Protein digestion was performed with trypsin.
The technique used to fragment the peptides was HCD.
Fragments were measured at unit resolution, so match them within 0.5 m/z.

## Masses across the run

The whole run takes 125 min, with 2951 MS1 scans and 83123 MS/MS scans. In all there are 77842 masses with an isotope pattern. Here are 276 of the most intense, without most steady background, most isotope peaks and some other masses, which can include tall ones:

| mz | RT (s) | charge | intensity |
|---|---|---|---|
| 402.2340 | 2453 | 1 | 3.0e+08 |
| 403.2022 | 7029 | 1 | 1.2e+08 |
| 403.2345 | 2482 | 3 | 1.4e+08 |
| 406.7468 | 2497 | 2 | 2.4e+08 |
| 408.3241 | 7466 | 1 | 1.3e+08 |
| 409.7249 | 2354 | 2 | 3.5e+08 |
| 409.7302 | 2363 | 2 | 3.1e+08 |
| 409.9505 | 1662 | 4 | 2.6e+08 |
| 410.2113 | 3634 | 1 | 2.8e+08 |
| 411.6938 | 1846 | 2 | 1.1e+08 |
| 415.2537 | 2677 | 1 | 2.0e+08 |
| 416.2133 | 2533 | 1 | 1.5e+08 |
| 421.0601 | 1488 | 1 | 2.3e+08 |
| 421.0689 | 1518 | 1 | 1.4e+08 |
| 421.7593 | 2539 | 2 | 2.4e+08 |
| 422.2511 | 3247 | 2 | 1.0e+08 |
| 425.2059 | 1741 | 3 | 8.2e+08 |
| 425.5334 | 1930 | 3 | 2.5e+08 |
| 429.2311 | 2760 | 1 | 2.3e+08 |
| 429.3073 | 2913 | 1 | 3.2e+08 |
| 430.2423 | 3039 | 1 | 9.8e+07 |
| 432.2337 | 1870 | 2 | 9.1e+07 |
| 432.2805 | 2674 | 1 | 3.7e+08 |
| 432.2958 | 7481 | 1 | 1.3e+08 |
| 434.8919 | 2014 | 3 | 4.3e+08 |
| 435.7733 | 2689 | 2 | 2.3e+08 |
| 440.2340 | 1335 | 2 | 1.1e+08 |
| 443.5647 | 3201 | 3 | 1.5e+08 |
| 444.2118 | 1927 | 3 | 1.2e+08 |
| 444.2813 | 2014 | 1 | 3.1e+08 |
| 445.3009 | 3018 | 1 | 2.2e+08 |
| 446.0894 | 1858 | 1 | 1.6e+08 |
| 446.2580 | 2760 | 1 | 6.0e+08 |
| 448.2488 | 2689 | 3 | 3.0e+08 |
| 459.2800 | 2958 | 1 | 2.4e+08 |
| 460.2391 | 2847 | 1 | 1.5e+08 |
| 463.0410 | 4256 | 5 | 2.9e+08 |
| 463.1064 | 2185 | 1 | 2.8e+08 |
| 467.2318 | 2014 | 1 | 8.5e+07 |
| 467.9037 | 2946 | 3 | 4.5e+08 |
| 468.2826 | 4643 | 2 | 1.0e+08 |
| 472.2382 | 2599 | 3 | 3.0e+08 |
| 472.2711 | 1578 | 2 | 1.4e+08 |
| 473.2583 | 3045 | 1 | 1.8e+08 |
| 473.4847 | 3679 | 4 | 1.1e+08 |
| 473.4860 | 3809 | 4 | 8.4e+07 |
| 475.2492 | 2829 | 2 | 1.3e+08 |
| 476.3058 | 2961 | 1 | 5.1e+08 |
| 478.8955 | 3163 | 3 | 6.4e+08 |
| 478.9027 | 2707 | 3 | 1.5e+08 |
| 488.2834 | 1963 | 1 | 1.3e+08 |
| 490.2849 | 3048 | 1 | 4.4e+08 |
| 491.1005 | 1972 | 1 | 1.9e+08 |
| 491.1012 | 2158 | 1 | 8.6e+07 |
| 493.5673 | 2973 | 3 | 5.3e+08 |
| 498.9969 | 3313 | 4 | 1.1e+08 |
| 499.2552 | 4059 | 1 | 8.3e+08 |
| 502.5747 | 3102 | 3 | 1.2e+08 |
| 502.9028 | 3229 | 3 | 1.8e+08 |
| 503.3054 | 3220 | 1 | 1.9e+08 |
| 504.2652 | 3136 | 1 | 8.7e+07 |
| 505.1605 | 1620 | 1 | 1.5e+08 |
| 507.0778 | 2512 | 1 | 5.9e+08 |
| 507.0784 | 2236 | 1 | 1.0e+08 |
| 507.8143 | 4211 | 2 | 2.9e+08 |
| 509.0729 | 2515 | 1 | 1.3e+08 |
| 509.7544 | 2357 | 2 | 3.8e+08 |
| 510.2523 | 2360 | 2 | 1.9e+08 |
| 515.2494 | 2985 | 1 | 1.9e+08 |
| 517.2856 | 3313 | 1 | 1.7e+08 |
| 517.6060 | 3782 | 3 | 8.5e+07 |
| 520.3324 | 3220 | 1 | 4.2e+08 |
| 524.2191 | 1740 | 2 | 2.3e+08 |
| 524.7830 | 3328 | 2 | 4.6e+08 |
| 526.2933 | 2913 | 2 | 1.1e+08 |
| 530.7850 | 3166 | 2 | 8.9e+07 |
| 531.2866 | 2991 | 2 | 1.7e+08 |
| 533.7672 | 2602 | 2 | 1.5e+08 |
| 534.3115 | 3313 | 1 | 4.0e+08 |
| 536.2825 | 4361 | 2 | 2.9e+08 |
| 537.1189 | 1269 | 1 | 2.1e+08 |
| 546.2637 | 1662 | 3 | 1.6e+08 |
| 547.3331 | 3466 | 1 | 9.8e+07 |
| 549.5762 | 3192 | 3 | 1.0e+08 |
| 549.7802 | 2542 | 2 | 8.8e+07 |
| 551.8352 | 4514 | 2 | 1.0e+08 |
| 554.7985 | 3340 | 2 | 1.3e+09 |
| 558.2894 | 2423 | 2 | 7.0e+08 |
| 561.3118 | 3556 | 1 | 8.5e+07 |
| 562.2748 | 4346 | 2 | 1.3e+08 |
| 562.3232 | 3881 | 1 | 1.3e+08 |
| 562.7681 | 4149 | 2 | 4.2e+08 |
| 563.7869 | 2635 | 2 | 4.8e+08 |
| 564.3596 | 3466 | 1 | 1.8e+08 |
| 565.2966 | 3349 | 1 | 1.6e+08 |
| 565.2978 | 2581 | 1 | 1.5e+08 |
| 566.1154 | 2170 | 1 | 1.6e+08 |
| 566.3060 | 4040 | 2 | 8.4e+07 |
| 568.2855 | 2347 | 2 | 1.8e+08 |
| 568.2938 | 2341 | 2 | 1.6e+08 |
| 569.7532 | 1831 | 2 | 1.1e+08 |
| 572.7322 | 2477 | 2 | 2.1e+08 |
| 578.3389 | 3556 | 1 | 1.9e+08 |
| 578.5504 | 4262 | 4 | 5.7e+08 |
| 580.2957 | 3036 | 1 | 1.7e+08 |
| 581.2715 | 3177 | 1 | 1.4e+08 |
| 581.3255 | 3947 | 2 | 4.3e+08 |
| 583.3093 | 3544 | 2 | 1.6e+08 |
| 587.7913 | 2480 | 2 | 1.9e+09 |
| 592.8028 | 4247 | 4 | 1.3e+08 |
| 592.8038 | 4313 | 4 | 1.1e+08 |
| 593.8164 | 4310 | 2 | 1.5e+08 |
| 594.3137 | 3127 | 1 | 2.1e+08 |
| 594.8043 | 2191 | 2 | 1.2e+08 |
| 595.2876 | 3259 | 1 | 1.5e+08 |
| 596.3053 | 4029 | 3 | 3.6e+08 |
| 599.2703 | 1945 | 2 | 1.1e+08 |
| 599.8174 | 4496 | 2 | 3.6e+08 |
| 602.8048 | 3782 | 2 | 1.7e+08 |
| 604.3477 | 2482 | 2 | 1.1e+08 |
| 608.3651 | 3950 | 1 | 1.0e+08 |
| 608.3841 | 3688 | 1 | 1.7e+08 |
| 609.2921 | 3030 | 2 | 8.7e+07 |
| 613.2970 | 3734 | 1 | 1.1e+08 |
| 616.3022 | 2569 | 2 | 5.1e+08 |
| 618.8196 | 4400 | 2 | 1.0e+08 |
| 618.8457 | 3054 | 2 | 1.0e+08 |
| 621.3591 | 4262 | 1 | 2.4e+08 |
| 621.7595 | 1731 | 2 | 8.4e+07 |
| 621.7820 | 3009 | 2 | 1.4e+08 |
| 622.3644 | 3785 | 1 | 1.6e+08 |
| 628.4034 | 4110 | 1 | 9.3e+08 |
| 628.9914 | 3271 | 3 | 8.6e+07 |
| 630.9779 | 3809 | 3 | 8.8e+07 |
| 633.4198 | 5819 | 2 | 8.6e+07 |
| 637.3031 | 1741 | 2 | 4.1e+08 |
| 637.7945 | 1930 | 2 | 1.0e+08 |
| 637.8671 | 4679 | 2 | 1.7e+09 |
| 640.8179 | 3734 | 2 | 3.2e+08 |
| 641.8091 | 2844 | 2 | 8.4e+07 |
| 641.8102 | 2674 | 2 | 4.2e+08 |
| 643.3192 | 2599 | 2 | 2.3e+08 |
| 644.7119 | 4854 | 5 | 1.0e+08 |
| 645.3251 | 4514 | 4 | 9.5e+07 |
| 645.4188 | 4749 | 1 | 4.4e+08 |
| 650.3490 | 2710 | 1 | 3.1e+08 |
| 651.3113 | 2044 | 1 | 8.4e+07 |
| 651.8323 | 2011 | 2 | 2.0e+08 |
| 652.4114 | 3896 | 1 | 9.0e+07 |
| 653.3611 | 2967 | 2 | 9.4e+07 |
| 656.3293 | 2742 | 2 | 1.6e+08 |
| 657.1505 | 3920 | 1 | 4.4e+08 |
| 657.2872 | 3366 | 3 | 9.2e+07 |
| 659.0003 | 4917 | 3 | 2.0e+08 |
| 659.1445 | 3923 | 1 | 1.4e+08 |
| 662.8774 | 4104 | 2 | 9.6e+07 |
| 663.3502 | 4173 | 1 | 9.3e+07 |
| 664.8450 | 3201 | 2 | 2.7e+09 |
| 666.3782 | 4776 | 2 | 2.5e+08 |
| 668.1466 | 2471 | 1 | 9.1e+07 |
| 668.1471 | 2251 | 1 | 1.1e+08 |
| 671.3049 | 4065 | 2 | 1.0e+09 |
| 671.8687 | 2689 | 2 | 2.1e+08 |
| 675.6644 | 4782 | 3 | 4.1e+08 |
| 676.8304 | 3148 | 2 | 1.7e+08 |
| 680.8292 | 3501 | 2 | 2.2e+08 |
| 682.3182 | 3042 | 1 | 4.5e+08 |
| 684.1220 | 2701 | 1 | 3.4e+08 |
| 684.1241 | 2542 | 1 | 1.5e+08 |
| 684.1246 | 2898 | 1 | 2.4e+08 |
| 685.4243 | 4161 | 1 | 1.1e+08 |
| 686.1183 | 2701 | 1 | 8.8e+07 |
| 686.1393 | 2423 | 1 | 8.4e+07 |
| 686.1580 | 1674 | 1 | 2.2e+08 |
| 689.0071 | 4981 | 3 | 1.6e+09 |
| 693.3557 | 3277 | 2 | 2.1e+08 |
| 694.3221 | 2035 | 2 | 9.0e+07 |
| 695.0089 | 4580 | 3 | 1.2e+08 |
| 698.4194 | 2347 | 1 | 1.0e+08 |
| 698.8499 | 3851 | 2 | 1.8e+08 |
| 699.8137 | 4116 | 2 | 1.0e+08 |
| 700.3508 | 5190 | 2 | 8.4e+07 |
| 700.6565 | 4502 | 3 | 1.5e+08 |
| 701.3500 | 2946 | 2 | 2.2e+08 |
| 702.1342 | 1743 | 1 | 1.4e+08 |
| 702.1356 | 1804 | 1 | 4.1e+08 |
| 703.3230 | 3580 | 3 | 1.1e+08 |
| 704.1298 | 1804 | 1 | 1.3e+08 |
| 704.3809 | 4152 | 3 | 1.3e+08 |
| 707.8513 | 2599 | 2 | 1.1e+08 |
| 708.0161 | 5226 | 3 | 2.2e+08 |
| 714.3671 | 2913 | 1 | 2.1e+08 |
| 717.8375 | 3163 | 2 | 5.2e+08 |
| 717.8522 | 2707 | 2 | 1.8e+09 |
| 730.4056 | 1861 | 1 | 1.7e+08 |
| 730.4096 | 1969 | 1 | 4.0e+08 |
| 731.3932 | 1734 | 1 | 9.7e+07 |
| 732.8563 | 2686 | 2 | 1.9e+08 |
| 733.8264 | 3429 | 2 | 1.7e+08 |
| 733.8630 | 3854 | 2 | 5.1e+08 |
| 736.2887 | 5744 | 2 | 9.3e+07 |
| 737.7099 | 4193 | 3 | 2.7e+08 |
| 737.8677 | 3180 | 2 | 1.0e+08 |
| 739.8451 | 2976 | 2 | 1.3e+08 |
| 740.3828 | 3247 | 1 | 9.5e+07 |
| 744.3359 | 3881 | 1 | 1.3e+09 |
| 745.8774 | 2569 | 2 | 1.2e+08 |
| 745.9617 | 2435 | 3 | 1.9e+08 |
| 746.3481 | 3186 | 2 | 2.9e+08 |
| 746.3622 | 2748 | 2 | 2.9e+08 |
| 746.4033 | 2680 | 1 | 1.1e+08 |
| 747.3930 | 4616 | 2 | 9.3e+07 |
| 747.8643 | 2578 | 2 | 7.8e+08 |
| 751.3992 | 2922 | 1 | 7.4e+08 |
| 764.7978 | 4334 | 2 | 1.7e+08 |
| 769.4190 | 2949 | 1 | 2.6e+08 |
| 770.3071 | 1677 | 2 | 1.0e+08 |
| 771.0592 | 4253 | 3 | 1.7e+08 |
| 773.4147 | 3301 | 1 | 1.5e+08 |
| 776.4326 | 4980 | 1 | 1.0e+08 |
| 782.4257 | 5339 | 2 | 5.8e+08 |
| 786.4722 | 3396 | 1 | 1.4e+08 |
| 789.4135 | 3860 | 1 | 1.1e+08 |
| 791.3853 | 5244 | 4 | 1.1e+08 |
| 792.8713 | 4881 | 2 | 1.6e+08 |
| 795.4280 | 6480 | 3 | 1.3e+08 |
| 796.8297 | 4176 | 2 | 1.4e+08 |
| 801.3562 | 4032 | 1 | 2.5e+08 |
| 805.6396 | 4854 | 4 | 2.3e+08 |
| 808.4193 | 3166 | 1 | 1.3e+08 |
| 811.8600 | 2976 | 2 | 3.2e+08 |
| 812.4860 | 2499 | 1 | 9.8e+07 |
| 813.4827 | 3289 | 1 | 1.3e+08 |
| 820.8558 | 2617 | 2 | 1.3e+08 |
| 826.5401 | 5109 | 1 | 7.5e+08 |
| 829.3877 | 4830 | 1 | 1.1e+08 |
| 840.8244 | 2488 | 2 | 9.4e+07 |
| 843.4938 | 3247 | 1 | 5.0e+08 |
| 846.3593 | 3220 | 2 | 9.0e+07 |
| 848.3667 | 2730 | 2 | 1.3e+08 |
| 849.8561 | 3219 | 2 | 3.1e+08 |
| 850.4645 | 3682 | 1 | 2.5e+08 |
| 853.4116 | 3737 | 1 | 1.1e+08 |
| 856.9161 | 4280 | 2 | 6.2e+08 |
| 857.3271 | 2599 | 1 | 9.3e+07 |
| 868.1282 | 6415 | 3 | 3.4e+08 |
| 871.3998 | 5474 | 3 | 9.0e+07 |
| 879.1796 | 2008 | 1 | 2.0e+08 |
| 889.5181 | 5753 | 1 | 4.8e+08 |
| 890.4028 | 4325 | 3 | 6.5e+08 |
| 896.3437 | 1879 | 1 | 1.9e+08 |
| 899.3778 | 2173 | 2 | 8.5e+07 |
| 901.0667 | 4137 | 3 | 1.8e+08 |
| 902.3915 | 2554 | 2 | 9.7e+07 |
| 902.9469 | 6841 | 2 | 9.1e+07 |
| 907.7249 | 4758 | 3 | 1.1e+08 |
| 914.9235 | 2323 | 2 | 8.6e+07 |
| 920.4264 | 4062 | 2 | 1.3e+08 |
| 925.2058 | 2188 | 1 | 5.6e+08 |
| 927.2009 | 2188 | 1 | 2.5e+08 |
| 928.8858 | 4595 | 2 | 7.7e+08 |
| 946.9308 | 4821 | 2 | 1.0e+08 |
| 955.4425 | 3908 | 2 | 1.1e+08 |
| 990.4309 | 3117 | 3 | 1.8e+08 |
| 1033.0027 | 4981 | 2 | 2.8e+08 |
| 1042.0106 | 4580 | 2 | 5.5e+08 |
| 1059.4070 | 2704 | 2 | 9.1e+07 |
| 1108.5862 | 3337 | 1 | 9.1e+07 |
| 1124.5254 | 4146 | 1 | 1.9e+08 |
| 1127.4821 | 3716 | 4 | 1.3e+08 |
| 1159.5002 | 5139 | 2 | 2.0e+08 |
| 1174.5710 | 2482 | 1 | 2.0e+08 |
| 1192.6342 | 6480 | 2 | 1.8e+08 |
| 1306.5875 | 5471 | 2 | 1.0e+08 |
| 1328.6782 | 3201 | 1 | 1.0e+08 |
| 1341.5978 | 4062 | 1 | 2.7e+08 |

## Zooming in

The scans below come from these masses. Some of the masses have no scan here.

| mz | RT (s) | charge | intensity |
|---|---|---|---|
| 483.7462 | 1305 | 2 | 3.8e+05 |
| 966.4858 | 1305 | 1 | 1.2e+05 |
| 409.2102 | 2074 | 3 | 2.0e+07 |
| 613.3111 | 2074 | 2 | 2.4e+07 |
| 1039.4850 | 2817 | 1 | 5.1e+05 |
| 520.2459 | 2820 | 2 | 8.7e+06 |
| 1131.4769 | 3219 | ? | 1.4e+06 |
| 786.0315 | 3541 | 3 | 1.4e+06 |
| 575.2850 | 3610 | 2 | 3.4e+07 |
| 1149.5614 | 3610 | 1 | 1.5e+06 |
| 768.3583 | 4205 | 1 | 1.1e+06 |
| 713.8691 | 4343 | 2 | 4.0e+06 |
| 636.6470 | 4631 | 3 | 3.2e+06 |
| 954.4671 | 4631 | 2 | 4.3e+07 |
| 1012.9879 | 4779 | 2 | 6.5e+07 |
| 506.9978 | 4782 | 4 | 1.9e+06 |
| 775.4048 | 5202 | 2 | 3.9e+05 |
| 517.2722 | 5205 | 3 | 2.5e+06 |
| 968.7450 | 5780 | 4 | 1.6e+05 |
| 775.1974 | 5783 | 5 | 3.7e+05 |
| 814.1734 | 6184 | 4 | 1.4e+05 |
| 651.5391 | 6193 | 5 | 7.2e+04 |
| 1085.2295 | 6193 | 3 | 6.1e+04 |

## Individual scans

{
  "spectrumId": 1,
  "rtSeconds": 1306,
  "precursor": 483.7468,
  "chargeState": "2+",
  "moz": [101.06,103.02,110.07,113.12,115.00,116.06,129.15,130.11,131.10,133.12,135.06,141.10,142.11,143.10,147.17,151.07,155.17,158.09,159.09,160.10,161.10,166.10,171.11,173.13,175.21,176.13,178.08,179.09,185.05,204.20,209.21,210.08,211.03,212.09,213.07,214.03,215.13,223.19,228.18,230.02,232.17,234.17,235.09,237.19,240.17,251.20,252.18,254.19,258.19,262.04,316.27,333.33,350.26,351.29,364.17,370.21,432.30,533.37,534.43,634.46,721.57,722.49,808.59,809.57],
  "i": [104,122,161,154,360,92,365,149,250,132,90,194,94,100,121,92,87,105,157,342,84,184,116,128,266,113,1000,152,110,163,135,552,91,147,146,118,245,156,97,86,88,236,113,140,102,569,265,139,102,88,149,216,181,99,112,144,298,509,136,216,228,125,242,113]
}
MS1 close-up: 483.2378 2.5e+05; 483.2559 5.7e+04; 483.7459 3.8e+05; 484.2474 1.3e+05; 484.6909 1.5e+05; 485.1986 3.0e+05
Peak labels:
131.10  a2
141.10  b2-H2O
159.09  b2
175.21  y1
228.18  b3-H2O
232.17  y2
333.33  y3 or b4
432.30  y4
533.37  y5
534.43  y5 M+1
634.46  y6 or b7
721.57  y7
722.49  y7 M+1
808.59  y8
809.57  y8 M+1
Potential peptides:
1. GTSSTTVTGR	0.99

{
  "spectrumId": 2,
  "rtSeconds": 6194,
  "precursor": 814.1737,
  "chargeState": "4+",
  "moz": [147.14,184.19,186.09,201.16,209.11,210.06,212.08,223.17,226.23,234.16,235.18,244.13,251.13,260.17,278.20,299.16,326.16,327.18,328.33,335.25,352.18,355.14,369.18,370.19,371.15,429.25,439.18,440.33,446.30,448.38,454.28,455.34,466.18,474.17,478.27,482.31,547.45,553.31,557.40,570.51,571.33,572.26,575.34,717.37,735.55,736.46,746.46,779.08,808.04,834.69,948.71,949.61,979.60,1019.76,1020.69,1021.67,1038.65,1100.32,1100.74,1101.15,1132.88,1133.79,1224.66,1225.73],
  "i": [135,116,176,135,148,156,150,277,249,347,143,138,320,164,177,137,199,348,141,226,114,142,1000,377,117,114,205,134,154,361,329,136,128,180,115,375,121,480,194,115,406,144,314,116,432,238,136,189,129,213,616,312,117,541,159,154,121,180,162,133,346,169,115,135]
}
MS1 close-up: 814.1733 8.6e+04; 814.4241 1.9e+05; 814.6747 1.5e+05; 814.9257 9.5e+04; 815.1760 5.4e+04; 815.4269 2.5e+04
Peak labels:
147.14  y1
234.16  y2
335.25  y3
369.18  b3
448.38  y4
478.27  b8++
482.31  b4
547.45  y5
575.34  y16+++
735.55  y7
736.46  y7 M+1
834.69  y8
948.71  y9
949.61  y9 M+1
1019.76  y10
1020.69  y10 M+1
1038.65  b9-H2O
1132.88  y11
1133.79  y11 M+1
1224.66  b11
Potential peptides:
1. AC[+57.0215]HLPNDFTPAVHASLDKFLANVSTVLTSK	0.99

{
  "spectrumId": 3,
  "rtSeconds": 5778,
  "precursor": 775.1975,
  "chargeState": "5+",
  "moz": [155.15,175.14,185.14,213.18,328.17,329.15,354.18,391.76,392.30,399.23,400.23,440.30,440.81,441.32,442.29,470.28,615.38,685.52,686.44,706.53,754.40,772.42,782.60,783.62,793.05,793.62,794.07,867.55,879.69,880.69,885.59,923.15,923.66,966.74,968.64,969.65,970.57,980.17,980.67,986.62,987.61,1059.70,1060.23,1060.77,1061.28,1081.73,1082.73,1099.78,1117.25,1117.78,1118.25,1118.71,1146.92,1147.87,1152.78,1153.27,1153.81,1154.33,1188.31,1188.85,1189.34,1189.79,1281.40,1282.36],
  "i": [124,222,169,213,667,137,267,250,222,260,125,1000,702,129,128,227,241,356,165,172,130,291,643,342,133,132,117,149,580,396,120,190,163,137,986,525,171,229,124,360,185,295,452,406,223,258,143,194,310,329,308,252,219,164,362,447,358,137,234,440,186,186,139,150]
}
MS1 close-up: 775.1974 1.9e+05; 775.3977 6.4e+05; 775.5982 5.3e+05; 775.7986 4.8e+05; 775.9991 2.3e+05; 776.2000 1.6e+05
Peak labels:
175.14  y1
354.18  b3
440.30  y7++
685.52  y5
686.44  y5 M+1
754.40  b7-H2O
772.42  b7
782.60  y6
783.62  y6 M+1
867.55  b8-H2O
879.69  y7
880.69  y7 M+1
885.59  b8
923.15  y16++
986.62  b9
987.61  b9 M+1
1059.70  y18++
1099.78  b10
1117.25  y19++
1146.92  y10
1147.87  y10 M+1
1152.78  y20++
1188.31  y21++
1281.40  y23++
Potential peptides:
1. TDHPYASLTLPDDAAADC[+57.0215]LFLRPGQPGLPPFLLHR	0.99

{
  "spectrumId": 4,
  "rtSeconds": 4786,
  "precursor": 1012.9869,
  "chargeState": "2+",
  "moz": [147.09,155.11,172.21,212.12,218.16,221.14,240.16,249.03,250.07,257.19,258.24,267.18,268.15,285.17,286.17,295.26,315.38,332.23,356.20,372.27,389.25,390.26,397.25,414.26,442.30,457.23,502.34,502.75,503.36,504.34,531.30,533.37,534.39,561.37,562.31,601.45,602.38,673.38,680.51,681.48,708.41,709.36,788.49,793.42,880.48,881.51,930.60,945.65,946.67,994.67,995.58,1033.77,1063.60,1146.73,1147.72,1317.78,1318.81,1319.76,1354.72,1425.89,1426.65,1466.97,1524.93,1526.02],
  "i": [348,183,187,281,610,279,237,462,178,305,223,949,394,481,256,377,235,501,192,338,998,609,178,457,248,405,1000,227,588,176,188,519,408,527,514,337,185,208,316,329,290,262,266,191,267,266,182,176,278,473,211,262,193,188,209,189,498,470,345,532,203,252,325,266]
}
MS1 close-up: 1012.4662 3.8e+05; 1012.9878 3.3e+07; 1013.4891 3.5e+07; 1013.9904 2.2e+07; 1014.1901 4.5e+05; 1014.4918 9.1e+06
Peak labels:
147.09  y1
218.16  y2
267.18  a2
295.26  b2
332.23  y3
372.27  y4-NH3
389.25  y4
502.34  y5
561.37  b4
601.45  y6
708.41  b5
880.48  b7
930.60  y18-H2O++
945.65  y10
1317.78  y14
Potential peptides:
1. FFEHFGDLSSADAVLGNAK	0.99

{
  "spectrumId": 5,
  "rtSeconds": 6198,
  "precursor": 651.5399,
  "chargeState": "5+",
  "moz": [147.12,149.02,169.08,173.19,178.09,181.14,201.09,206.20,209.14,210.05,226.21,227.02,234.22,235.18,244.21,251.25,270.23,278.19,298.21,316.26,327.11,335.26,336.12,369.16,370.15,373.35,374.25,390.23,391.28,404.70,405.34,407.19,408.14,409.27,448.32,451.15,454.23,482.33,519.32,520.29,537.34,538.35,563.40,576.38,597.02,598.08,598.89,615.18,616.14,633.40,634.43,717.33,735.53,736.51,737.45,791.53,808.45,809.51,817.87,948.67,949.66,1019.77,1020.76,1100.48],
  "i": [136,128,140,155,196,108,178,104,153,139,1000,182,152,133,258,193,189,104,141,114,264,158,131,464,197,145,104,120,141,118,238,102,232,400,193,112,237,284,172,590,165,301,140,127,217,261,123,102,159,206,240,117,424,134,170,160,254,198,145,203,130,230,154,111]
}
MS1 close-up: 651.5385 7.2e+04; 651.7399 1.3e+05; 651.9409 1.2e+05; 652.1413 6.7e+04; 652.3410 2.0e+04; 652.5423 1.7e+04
The same neutral mass as scan 2, at another charge and at about the same time. Recurring here: scan 2's b4, y1, y2, y3, y4, y7, y9 and y10.
Peak labels:
147.12  y1
234.22  y2
335.26  y3
369.16  b3
448.32  y4
482.33  b4
735.53  y7
736.51  y7 M+1
808.45  b7
948.67  y9
949.66  y9 M+1
1019.77  y10
1020.76  y10 M+1
Potential peptides:
1. AC[+57.0215]HLPNDFTPAVHASLDKFLANVSTVLTSK	0.90

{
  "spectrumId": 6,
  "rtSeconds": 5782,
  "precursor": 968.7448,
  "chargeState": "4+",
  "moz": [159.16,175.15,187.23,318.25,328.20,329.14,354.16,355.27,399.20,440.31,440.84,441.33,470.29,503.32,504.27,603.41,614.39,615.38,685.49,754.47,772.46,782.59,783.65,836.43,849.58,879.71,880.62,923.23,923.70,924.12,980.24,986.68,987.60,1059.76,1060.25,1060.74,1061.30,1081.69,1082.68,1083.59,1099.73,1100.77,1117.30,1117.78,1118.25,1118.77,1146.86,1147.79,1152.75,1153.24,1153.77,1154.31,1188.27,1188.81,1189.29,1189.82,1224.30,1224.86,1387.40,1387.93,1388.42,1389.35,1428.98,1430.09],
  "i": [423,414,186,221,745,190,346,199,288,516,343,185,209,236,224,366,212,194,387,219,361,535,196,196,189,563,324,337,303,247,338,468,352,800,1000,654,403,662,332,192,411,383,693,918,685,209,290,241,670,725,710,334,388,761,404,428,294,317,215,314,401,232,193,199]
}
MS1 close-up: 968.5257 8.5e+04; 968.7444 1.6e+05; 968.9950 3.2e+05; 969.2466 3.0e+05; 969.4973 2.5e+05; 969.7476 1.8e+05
The same neutral mass as scan 3, at another charge and at about the same time. Shared peaks include scan 3's y6, y7, y10, y16++, y18++, y19++, y20++ and y21++.
Peak labels:
175.15  y1
354.16  b3
614.39  b5
685.49  b6 or y5
754.47  b7-H2O
772.46  b7
782.59  y6
783.65  y6 M+1
849.58  y15++
879.71  y7
880.62  y7 M+1
923.23  y16++
986.68  b9
987.60  b9 M+1
1059.76  y18++
1081.69  b10-H2O
1082.68  b10-H2O M+1
1099.73  b10
1117.30  y19++
1146.86  y10
1147.79  y10 M+1
1152.75  y20++
1188.27  y21++
1387.40  y25++
1428.98  y13
1430.09  y13 M+1
Potential peptides:
1. TDHPYASLTLPDDAAADC[+57.0215]LFLRPGQPGLPPFLLHR	0.99

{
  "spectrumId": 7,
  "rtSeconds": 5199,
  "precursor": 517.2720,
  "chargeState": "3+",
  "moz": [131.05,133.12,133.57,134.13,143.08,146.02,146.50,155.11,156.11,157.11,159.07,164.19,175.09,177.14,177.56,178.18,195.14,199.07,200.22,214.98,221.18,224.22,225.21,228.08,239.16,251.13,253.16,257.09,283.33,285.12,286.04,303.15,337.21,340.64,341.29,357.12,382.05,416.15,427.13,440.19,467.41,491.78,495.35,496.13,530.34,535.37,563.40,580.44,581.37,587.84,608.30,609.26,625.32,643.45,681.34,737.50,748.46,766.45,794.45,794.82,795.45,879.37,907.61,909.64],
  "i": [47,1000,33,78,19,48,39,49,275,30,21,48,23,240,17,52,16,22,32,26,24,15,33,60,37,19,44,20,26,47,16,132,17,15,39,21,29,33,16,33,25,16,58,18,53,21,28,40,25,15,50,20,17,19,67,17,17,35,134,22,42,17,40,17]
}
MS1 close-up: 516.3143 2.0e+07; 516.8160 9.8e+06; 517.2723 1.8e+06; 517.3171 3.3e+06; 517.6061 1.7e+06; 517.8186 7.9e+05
Peak labels:
156.11  y1
225.21  b2-H2O
303.15  y2
416.15  y3
495.35  b4
530.34  y4
608.30  b5
609.26  b5 M+1
794.45  b7
907.61  b8
Potential peptides:
1. LEDHLEGIINIFH	0.99

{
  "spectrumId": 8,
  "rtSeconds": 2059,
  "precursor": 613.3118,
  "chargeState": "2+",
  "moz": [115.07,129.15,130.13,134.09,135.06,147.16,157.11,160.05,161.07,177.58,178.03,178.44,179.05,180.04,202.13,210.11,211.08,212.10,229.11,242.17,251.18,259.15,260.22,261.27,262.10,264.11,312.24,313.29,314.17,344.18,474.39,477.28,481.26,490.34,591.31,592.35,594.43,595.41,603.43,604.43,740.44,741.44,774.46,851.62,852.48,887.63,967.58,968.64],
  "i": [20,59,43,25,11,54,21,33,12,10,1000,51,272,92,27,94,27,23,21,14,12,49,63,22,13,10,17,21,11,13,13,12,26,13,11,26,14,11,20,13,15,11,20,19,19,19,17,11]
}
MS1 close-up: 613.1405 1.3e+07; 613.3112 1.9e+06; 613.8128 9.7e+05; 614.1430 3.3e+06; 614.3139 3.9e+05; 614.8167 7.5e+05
Peak labels:
129.15  y1-H2O
147.16  y1
202.13  b2
259.15  b3
260.22  y2
603.43  y5
Potential peptides:
1. SNGVQHLDDLK	0.90

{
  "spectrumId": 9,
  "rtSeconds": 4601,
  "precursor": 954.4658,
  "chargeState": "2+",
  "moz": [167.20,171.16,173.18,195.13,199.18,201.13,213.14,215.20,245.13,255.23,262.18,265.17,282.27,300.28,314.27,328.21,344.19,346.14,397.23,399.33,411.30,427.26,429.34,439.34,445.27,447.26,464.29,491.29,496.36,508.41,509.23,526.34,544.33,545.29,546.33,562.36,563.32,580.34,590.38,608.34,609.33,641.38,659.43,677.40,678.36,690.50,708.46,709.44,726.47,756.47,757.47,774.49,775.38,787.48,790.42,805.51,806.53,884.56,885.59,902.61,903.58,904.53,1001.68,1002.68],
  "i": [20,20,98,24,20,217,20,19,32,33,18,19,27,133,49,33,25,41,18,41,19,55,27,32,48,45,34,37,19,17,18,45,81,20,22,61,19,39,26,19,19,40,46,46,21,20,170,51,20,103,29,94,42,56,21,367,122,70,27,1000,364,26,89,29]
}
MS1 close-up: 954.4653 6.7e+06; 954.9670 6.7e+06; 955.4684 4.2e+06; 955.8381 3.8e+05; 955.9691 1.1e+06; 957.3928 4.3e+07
Peak labels:
173.18  a2
201.13  b2
282.27  b3-H2O
300.28  b3
399.33  b4
447.26  y4-NH3
464.29  y4
690.50  y6-H2O
708.46  y6
709.44  y6 M+1
726.47  b7-H2O
787.48  y7-H2O
805.51  y7
806.53  y7 M+1
884.56  y8-H2O
902.61  y8
903.58  y8 M+1
1001.68  y9
1002.68  y9 M+1
Potential peptides:
1. SLVVDETYVPPPFSDDK	0.99

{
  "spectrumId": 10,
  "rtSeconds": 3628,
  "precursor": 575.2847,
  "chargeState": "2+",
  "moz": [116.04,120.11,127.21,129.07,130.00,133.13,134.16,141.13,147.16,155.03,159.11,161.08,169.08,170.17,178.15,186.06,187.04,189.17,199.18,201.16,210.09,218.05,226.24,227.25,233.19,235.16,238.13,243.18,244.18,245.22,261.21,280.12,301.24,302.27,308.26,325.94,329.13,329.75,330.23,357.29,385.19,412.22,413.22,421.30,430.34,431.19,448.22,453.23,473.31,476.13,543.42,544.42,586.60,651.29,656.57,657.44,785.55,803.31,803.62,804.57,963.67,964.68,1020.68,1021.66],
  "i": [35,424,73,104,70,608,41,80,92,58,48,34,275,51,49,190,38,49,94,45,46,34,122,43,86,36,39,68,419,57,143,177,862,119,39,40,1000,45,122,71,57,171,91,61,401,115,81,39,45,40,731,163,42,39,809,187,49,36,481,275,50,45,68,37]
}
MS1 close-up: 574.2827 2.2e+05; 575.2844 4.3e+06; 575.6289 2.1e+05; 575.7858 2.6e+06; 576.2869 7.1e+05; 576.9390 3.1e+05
Peak labels:
120.11  imm. F
147.16  y1
159.11  a2
169.08  b2-H2O
226.24  y2-H2O
244.18  y2
301.24  y3
329.13  b3-H2O or y6++
412.22  y4-H2O
430.34  y4
431.19  y4 M+1
543.42  y5
544.42  y5 M+1
656.57  y6
657.44  y6 M+1
785.55  y7-H2O
803.62  y7
804.57  y7 M+1
963.67  y8
1020.68  y9
1021.66  y9 M+1
Potential peptides:
1. EGC[+57.0215]FLLEGPK	0.99

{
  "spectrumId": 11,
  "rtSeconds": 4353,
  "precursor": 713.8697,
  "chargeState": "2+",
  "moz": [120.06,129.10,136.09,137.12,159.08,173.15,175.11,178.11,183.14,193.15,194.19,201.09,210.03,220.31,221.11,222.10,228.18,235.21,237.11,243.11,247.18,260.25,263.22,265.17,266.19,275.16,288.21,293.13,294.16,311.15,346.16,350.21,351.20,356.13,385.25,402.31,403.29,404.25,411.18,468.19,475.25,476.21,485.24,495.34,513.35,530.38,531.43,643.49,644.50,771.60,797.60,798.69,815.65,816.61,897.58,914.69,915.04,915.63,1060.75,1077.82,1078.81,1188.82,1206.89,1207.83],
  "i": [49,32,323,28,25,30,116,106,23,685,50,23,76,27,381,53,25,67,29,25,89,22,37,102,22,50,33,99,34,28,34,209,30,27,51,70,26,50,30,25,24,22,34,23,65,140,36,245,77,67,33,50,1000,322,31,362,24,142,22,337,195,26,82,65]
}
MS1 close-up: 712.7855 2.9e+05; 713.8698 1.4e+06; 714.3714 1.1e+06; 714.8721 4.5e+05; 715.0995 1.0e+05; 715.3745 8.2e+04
Peak labels:
136.09  imm. Y
175.11  y1
193.15  a2
221.11  b2
288.21  y2
350.21  b3
351.20  b3 M+1
385.25  y3-NH3
402.31  y3
403.29  y3 M+1
485.24  a4
495.34  b4-H2O
530.38  y4
531.43  y4 M+1
643.49  y5
644.50  y5 M+1
797.60  y7-H2O
798.69  y7-NH3
815.65  y7
816.61  y7 M+1
914.69  y8
1060.75  y9-NH3
1077.82  y9
1078.81  y9 M+1
1188.82  y10-H2O
1206.89  y10
1207.83  y10 M+1
Potential peptides:
1. GYEYVTALQNLR	0.99

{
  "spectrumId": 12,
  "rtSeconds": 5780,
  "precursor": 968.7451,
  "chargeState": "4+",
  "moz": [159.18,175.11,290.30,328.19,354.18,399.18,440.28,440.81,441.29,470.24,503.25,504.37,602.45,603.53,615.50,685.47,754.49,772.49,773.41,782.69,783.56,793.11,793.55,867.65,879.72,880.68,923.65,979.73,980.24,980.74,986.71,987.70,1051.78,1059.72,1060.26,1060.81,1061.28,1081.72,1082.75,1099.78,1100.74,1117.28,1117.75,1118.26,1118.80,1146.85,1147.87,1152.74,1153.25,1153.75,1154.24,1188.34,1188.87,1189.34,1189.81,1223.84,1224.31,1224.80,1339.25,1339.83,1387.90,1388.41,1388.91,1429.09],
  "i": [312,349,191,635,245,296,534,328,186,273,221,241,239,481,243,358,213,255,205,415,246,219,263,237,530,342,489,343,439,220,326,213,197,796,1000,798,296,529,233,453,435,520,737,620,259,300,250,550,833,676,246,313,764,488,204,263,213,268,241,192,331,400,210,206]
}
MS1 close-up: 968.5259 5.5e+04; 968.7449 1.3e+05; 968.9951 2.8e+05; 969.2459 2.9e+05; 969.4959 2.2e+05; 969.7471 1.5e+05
The same neutral mass as scan 3, in a different charge state and at about the same time. Recurring here: scan 3's y1, y6, y7, y10, y18++, y19++, y20++ and y21++.
Peak labels:
175.11  y1
354.18  b3
685.47  b6 or y5
754.49  b7-H2O
772.49  b7
782.69  y6
783.56  y6 M+1
867.65  b8-H2O
879.72  y7
880.68  y7 M+1
979.73  y17++
986.71  b9
987.70  b9 M+1
1059.72  y18++
1099.78  b10
1117.28  y19++
1146.85  y10
1147.87  y10 M+1
1152.74  y20++
1188.34  y21++
1223.84  y22++
1429.09  y13
Potential peptides:
1. TDHPYASLTLPDDAAADC[+57.0215]LFLRPGQPGLPPFLLHR	0.99

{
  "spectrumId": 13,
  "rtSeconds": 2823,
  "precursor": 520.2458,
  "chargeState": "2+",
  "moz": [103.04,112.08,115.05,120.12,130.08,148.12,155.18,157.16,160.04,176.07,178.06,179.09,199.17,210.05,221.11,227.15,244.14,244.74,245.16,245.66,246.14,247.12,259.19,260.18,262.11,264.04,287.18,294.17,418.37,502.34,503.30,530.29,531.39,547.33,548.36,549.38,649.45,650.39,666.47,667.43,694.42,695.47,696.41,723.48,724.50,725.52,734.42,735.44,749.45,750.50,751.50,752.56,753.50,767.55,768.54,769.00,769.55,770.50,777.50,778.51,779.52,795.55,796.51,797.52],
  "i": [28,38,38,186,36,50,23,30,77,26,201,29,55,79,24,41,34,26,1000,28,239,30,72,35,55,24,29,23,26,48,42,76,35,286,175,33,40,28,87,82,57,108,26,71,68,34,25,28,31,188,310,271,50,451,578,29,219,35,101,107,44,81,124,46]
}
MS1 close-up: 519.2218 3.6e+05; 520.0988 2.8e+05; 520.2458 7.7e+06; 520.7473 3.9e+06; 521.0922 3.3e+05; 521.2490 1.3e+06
Peak labels:
120.12  imm. F
130.08  y1-H2O
148.12  y1
227.15  y2-H2O
245.16  y2
287.18  b2-NH3
418.37  b4
530.29  b5-NH3
531.39  b5-NH3 M+1
547.33  b5
666.47  a6
694.42  b6
777.50  b7-H2O
778.51  b7-NH3
779.52  b7-NH3 M+1
795.55  b7
Potential peptides:
1. RFGGEFTPE	0.99

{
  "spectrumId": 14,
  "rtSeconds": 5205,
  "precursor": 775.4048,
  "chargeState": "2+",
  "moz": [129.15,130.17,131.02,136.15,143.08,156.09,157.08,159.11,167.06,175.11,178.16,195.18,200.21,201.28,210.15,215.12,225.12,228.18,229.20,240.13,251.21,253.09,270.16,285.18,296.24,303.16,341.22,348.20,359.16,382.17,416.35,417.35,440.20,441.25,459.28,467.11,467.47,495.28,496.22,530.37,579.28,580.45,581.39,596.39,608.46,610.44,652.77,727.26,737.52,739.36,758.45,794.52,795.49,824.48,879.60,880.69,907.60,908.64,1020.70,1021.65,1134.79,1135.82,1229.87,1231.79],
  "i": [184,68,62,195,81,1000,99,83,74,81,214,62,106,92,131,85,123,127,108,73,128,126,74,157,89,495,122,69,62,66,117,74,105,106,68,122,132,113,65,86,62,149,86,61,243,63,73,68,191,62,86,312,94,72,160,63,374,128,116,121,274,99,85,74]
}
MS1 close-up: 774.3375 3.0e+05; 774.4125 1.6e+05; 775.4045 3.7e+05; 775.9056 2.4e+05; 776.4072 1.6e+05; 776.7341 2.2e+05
The same neutral mass as scan 7, at another charge and at about the same time. Recurring here: scan 7's b4, b5, b7, b8, y1, y2, y3 and y4.
Peak labels:
156.09  y1
285.18  y2-H2O
303.16  y2
416.35  y3
495.28  b4
530.37  y4
580.45  a5
608.46  b5
737.52  b6
794.52  b7
795.49  b7 M+1
879.60  a8
907.60  b8
908.64  b8 M+1
1020.70  b9
1134.79  b10
1135.82  b10 M+1
1229.87  b11-H2O
Potential peptides:
1. LEDHLEGIINIFH	0.99

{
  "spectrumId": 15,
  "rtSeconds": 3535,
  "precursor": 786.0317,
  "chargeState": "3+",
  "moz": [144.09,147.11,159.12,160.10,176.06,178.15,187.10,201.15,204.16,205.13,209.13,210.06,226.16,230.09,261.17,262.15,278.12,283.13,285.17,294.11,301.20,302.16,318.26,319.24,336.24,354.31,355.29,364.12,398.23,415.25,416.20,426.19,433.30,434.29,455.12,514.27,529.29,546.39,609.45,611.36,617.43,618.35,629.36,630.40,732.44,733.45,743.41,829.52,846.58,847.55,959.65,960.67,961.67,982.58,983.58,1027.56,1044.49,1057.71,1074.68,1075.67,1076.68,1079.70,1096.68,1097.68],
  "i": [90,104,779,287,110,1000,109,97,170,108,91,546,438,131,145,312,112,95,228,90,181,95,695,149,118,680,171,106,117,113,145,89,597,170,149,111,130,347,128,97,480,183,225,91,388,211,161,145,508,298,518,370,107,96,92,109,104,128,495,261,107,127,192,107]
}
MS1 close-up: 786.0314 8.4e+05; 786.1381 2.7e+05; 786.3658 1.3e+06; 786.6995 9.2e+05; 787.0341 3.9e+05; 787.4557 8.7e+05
Peak labels:
147.11  y1
159.12  imm. W
204.16  y2
226.16  b2 or b4++
261.17  y3
301.20  y4-NH3
318.26  y4
354.31  b3
355.29  b3 M+1
415.25  y5-H2O
433.30  y5
546.39  y6
609.45  b6
617.43  y7
618.35  y7 M+1
732.44  y8
733.45  y8 M+1
846.58  y9
847.55  y9 M+1
959.65  y10
960.67  y10 M+1
982.58  b10
1074.68  y11
1075.67  y11 M+1
1096.68  b11 or b22-H2O++
Potential peptides:
1. PKQPGTSGNDNWDLNDALDGGGK	0.99

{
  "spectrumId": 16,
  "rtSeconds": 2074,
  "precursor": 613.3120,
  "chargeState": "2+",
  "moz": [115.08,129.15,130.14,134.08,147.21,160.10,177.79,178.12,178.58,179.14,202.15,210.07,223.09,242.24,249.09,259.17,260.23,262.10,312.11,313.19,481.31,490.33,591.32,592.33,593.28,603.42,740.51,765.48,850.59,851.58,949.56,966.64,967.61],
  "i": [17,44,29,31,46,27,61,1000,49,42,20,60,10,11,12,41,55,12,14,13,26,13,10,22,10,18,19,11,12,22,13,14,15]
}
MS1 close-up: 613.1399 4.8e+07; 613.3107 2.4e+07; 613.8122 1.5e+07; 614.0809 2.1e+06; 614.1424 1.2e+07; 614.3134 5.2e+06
The same precursor as scan 8 and at about the same time. The peaks in common include that scan's b2, b3, y1 and y2.
Peak labels:
129.15  y1-H2O
147.21  y1
202.15  b2
259.17  b3
260.23  y2
490.33  y4
Potential peptides:
1. SNGVQHLDDLK	0.90

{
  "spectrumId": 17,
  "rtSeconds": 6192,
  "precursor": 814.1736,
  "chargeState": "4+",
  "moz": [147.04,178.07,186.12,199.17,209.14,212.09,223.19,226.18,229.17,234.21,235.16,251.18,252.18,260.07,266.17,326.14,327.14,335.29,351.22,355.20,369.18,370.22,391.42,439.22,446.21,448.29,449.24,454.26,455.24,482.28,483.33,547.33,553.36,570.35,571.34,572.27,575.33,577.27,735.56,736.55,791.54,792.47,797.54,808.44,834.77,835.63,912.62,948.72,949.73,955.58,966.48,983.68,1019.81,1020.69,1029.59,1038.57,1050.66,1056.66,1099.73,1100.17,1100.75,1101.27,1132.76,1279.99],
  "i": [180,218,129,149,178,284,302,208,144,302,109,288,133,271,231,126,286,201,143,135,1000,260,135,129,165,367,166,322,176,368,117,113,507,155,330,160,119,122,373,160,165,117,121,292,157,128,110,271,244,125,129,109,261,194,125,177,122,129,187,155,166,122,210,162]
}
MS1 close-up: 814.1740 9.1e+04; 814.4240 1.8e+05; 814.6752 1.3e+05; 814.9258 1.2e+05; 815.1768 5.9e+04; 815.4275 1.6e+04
Same precursor as scan 2 and at about the same time. The peaks in common include that scan's y2, y3, y4, y5, y7, y9, y10 and y11.
Peak labels:
234.21  y2
335.29  y3
351.22  b3-H2O
369.18  b3
370.22  b3 M+1
448.29  y4
482.28  b4
483.33  b4 M+1
547.33  y5
577.27  b10++
735.56  y7
736.55  y7 M+1
808.44  b7
948.72  y9
955.58  b8
1019.81  y10
1020.69  y10 M+1
1038.57  b9-H2O
1056.66  b9
1099.73  y21++
1132.76  y11
Potential peptides:
1. AC[+57.0215]HLPNDFTPAVHASLDKFLANVSTVLTSK	0.99

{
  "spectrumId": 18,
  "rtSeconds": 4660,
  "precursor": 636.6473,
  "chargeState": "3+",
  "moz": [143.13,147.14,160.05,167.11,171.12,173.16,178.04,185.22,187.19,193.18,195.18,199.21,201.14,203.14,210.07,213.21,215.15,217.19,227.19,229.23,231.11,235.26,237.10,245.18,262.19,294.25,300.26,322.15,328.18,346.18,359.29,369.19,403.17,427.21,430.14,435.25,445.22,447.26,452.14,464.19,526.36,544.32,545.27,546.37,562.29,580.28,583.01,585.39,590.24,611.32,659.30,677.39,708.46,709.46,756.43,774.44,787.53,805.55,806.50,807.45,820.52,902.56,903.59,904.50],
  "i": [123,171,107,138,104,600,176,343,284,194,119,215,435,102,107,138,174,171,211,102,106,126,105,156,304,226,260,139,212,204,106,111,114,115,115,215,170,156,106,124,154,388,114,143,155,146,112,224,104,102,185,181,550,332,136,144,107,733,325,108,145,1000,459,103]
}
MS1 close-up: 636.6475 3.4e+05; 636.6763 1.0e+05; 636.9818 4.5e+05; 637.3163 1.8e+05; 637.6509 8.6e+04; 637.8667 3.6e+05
Same neutral mass as scan 9, in a different charge state. The peaks in common include that scan's b2, b3, y4, y6, y7 and y8.
Peak labels:
147.14  y1
173.16  a2
201.14  b2
245.18  y2-NH3
262.19  y2
300.26  b3
359.29  y3-H2O
447.26  y4-NH3
452.14  y8++
464.19  y4
583.01  y10++
611.32  y5
708.46  y6
709.46  y6 M+1
805.55  y7
806.50  y7 M+1
902.56  y8
903.59  y8 M+1
Potential peptides:
1. SLVVDETYVPPPFSDDK	0.99

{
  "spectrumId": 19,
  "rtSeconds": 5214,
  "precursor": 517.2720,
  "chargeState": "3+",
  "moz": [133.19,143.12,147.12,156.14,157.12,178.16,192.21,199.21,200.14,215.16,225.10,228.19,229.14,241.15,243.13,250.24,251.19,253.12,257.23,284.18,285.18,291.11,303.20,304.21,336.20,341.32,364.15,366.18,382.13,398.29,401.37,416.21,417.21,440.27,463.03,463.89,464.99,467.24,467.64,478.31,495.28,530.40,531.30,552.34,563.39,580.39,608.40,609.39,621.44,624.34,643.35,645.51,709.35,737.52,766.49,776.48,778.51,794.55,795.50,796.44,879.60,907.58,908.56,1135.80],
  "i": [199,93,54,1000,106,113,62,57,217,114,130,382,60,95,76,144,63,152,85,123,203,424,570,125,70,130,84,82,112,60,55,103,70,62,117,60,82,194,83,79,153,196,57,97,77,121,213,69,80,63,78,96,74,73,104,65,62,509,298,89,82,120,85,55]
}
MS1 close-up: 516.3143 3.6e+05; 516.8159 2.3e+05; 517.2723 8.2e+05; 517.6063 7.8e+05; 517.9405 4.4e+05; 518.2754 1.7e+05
Same precursor as scan 7 and at about the same time. Shared peaks include scan 7's b4, b5, b7, b8, y1, y2, y3 and y4.
Peak labels:
156.14  y1
215.16  a2
243.13  b2
285.18  y2-H2O
303.20  y2
416.21  y3
463.03  y8-H2O++
495.28  b4
530.40  y4
531.30  y4 M+1
580.39  a5
608.40  b5
609.39  b5 M+1
624.34  b11++
643.35  y5
645.51  y11-H2O++
737.52  b6
776.48  b7-H2O
794.55  b7
795.50  b7 M+1
907.58  b8
908.56  b8 M+1
Potential peptides:
1. LEDHLEGIINIFH	0.99

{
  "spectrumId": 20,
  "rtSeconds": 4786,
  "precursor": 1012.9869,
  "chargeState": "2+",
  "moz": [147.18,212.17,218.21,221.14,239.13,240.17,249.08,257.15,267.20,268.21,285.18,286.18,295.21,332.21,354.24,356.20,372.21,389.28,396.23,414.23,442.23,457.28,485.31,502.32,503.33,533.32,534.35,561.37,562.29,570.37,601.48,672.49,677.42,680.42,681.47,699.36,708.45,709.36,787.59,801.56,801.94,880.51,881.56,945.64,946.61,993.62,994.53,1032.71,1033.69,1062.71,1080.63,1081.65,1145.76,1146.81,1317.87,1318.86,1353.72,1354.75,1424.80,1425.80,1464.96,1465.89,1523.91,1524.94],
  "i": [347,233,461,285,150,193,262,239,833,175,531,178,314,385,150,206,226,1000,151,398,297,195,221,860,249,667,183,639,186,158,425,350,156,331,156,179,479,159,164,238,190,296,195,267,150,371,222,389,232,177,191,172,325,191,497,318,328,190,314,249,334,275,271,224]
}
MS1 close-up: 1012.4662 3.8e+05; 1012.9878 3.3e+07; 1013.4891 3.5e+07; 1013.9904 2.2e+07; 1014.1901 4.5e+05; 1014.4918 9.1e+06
The same precursor as scan 4 and at about the same time. Recurring here: that scan's y1, y2, y3, y4, y5, y6, y10 and y14.
Peak labels:
147.18  y1
218.21  y2
267.20  a2
295.21  b2
332.21  y3
372.21  y4-NH3
389.28  y4
396.23  a3
485.31  y5-NH3
502.32  y5
503.33  y5 M+1
561.37  b4
562.29  b4 M+1
601.48  y6
672.49  y7
677.42  b12++
680.42  a5
708.45  b5
709.36  b5 M+1
787.59  y8
801.56  y16++
880.51  b7
881.56  b7 M+1
945.64  y10
946.61  y10 M+1
993.62  b8
994.53  b8 M+1
1032.71  y11
1033.69  y11 M+1
1062.71  b9-H2O
1080.63  b9
1145.76  y12
1146.81  y12 M+1
1317.87  y14
1318.86  y14 M+1
1353.72  b12
1354.75  b12 M+1
1424.80  b13
1425.80  b13 M+1
1464.96  y15
1465.89  y15 M+1
1523.91  b14
1524.94  b14 M+1
Potential peptides:
1. FFEHFGDLSSADAVLGNAK	0.99

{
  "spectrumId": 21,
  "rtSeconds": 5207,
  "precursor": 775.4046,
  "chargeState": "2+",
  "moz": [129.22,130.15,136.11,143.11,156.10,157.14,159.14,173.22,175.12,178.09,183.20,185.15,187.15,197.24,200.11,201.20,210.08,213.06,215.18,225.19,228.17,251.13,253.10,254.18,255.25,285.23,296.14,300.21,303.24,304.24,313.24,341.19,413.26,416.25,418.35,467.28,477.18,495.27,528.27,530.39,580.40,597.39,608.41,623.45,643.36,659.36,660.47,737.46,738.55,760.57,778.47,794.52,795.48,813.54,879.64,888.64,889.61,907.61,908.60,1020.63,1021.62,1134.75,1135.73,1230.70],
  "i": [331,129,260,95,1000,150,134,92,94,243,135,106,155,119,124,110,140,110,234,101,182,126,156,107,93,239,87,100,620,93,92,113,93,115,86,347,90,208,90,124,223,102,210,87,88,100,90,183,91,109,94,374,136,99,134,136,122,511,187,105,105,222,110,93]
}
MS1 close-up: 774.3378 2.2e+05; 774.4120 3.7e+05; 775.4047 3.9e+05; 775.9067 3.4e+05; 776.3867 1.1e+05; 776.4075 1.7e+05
The same precursor as scan 14 and at about the same time. Recurring here: that scan's b7, b8, b9, b10, y1, y2, y3 and y4.
Peak labels:
156.10  y1
215.18  a2
225.19  b2-H2O
285.23  y2-H2O
303.24  y2
416.25  y3
467.28  a4
495.27  b4
530.39  y4
580.40  a5
608.41  b5
643.36  y5
737.46  b6
738.55  b6 M+1
794.52  b7
795.48  b7 M+1
813.54  y7
907.61  b8
908.60  b8 M+1
1020.63  b9
1134.75  b10
1135.73  b10 M+1
1230.70  b11-NH3
Potential peptides:
1. LEDHLEGIINIFH	0.99

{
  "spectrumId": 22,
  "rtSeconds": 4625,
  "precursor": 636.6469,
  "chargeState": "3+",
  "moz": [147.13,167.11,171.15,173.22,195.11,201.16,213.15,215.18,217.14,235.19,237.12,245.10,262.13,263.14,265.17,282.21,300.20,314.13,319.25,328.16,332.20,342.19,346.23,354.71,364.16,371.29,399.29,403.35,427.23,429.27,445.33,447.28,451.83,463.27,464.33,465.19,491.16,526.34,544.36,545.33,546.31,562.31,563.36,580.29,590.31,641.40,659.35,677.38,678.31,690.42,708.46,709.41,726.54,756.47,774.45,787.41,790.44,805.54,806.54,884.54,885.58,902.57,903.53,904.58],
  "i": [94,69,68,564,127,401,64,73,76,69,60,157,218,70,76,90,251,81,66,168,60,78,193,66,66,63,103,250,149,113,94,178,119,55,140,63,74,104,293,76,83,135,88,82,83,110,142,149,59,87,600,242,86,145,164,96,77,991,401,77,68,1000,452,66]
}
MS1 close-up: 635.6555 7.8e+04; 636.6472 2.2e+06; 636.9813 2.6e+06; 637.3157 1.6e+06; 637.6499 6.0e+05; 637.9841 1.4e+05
The same precursor as scan 18. Recurring here: scan 18's b3, y1, y2, y4, y6, y7, y8 and y8++.
Peak labels:
147.13  y1
173.22  a2
201.16  b2
262.13  y2
282.21  b3-H2O
300.20  b3
399.29  b4
403.35  y7++
445.33  b8-H2O++
447.28  y4-NH3
451.83  y8++
464.33  y4
690.42  y6-H2O
708.46  y6
709.41  y6 M+1
726.54  b7-H2O
787.41  y7-H2O
805.54  y7
806.54  y7 M+1
884.54  y8-H2O
902.57  y8
903.53  y8 M+1
Potential peptides:
1. SLVVDETYVPPPFSDDK	0.99

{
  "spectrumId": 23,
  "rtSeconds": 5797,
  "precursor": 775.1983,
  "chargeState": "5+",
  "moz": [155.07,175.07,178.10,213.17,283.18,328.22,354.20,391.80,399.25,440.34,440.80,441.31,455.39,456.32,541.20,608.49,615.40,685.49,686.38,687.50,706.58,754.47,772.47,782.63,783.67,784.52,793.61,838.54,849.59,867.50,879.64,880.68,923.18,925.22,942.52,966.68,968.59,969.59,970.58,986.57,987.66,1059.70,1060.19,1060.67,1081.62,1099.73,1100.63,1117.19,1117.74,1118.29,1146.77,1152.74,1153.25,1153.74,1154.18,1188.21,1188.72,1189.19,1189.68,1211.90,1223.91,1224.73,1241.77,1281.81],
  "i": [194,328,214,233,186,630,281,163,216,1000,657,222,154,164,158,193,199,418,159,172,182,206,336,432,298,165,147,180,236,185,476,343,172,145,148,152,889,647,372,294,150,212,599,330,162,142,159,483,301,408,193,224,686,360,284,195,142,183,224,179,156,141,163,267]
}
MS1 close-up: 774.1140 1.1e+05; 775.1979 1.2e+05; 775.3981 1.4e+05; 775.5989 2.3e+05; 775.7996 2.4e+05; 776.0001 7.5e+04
The same neutral mass as scan 12, in a different charge state and at about the same time. Recurring here: scan 12's y6, y7, y10, y18++, y19++, y20++, y21++ and y22++.
Peak labels:
175.07  y1
354.20  b3
391.80  y6++
440.34  y7++
685.49  y5
686.38  y5 M+1
754.47  b7-H2O
772.47  b7
782.63  y6
849.59  y15++
867.50  b8-H2O
879.64  y7
880.68  y7 M+1
923.18  y16++
968.59  b9-H2O
969.59  b9-H2O M+1
986.57  b9
987.66  b9 M+1
1059.70  y18++
1081.62  b10-H2O
1099.73  b10
1117.19  y19++
1146.77  y10
1152.74  y20++
1188.21  y21++
1223.91  y22++
Potential peptides:
1. TDHPYASLTLPDDAAADC[+57.0215]LFLRPGQPGLPPFLLHR	0.99

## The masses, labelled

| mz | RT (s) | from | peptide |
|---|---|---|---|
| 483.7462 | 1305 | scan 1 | GTSSTTVTGR |
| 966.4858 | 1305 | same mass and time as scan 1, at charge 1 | GTSSTTVTGR |
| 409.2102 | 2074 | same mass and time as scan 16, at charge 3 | SNGVQHLDDLK |
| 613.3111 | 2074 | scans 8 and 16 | SNGVQHLDDLK |
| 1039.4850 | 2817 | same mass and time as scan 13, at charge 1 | RFGGEFTPE |
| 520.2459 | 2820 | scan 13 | RFGGEFTPE |
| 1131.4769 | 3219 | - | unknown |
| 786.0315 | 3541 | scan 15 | PKQPGTSGNDNWDLNDALDGGGK |
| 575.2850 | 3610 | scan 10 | EGC[+57.0215]FLLEGPK |
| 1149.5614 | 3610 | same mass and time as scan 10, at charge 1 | EGC[+57.0215]FLLEGPK |
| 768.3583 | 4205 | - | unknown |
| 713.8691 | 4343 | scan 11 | GYEYVTALQNLR |
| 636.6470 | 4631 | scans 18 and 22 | SLVVDETYVPPPFSDDK |
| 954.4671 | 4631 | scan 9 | SLVVDETYVPPPFSDDK |
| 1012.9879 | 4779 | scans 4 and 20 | FFEHFGDLSSADAVLGNAK |
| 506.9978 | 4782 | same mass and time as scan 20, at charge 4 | FFEHFGDLSSADAVLGNAK |
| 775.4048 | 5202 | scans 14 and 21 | LEDHLEGIINIFH |
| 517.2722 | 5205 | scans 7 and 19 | LEDHLEGIINIFH |
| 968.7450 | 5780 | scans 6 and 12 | TDHPYASLTLPDDAAADC[+57.0215]LFLRPGQPGLPPFLLHR |
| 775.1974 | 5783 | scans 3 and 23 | TDHPYASLTLPDDAAADC[+57.0215]LFLRPGQPGLPPFLLHR |
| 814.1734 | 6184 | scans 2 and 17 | AC[+57.0215]HLPNDFTPAVHASLDKFLANVSTVLTSK |
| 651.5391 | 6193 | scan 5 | AC[+57.0215]HLPNDFTPAVHASLDKFLANVSTVLTSK |
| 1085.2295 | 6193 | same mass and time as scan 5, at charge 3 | AC[+57.0215]HLPNDFTPAVHASLDKFLANVSTVLTSK |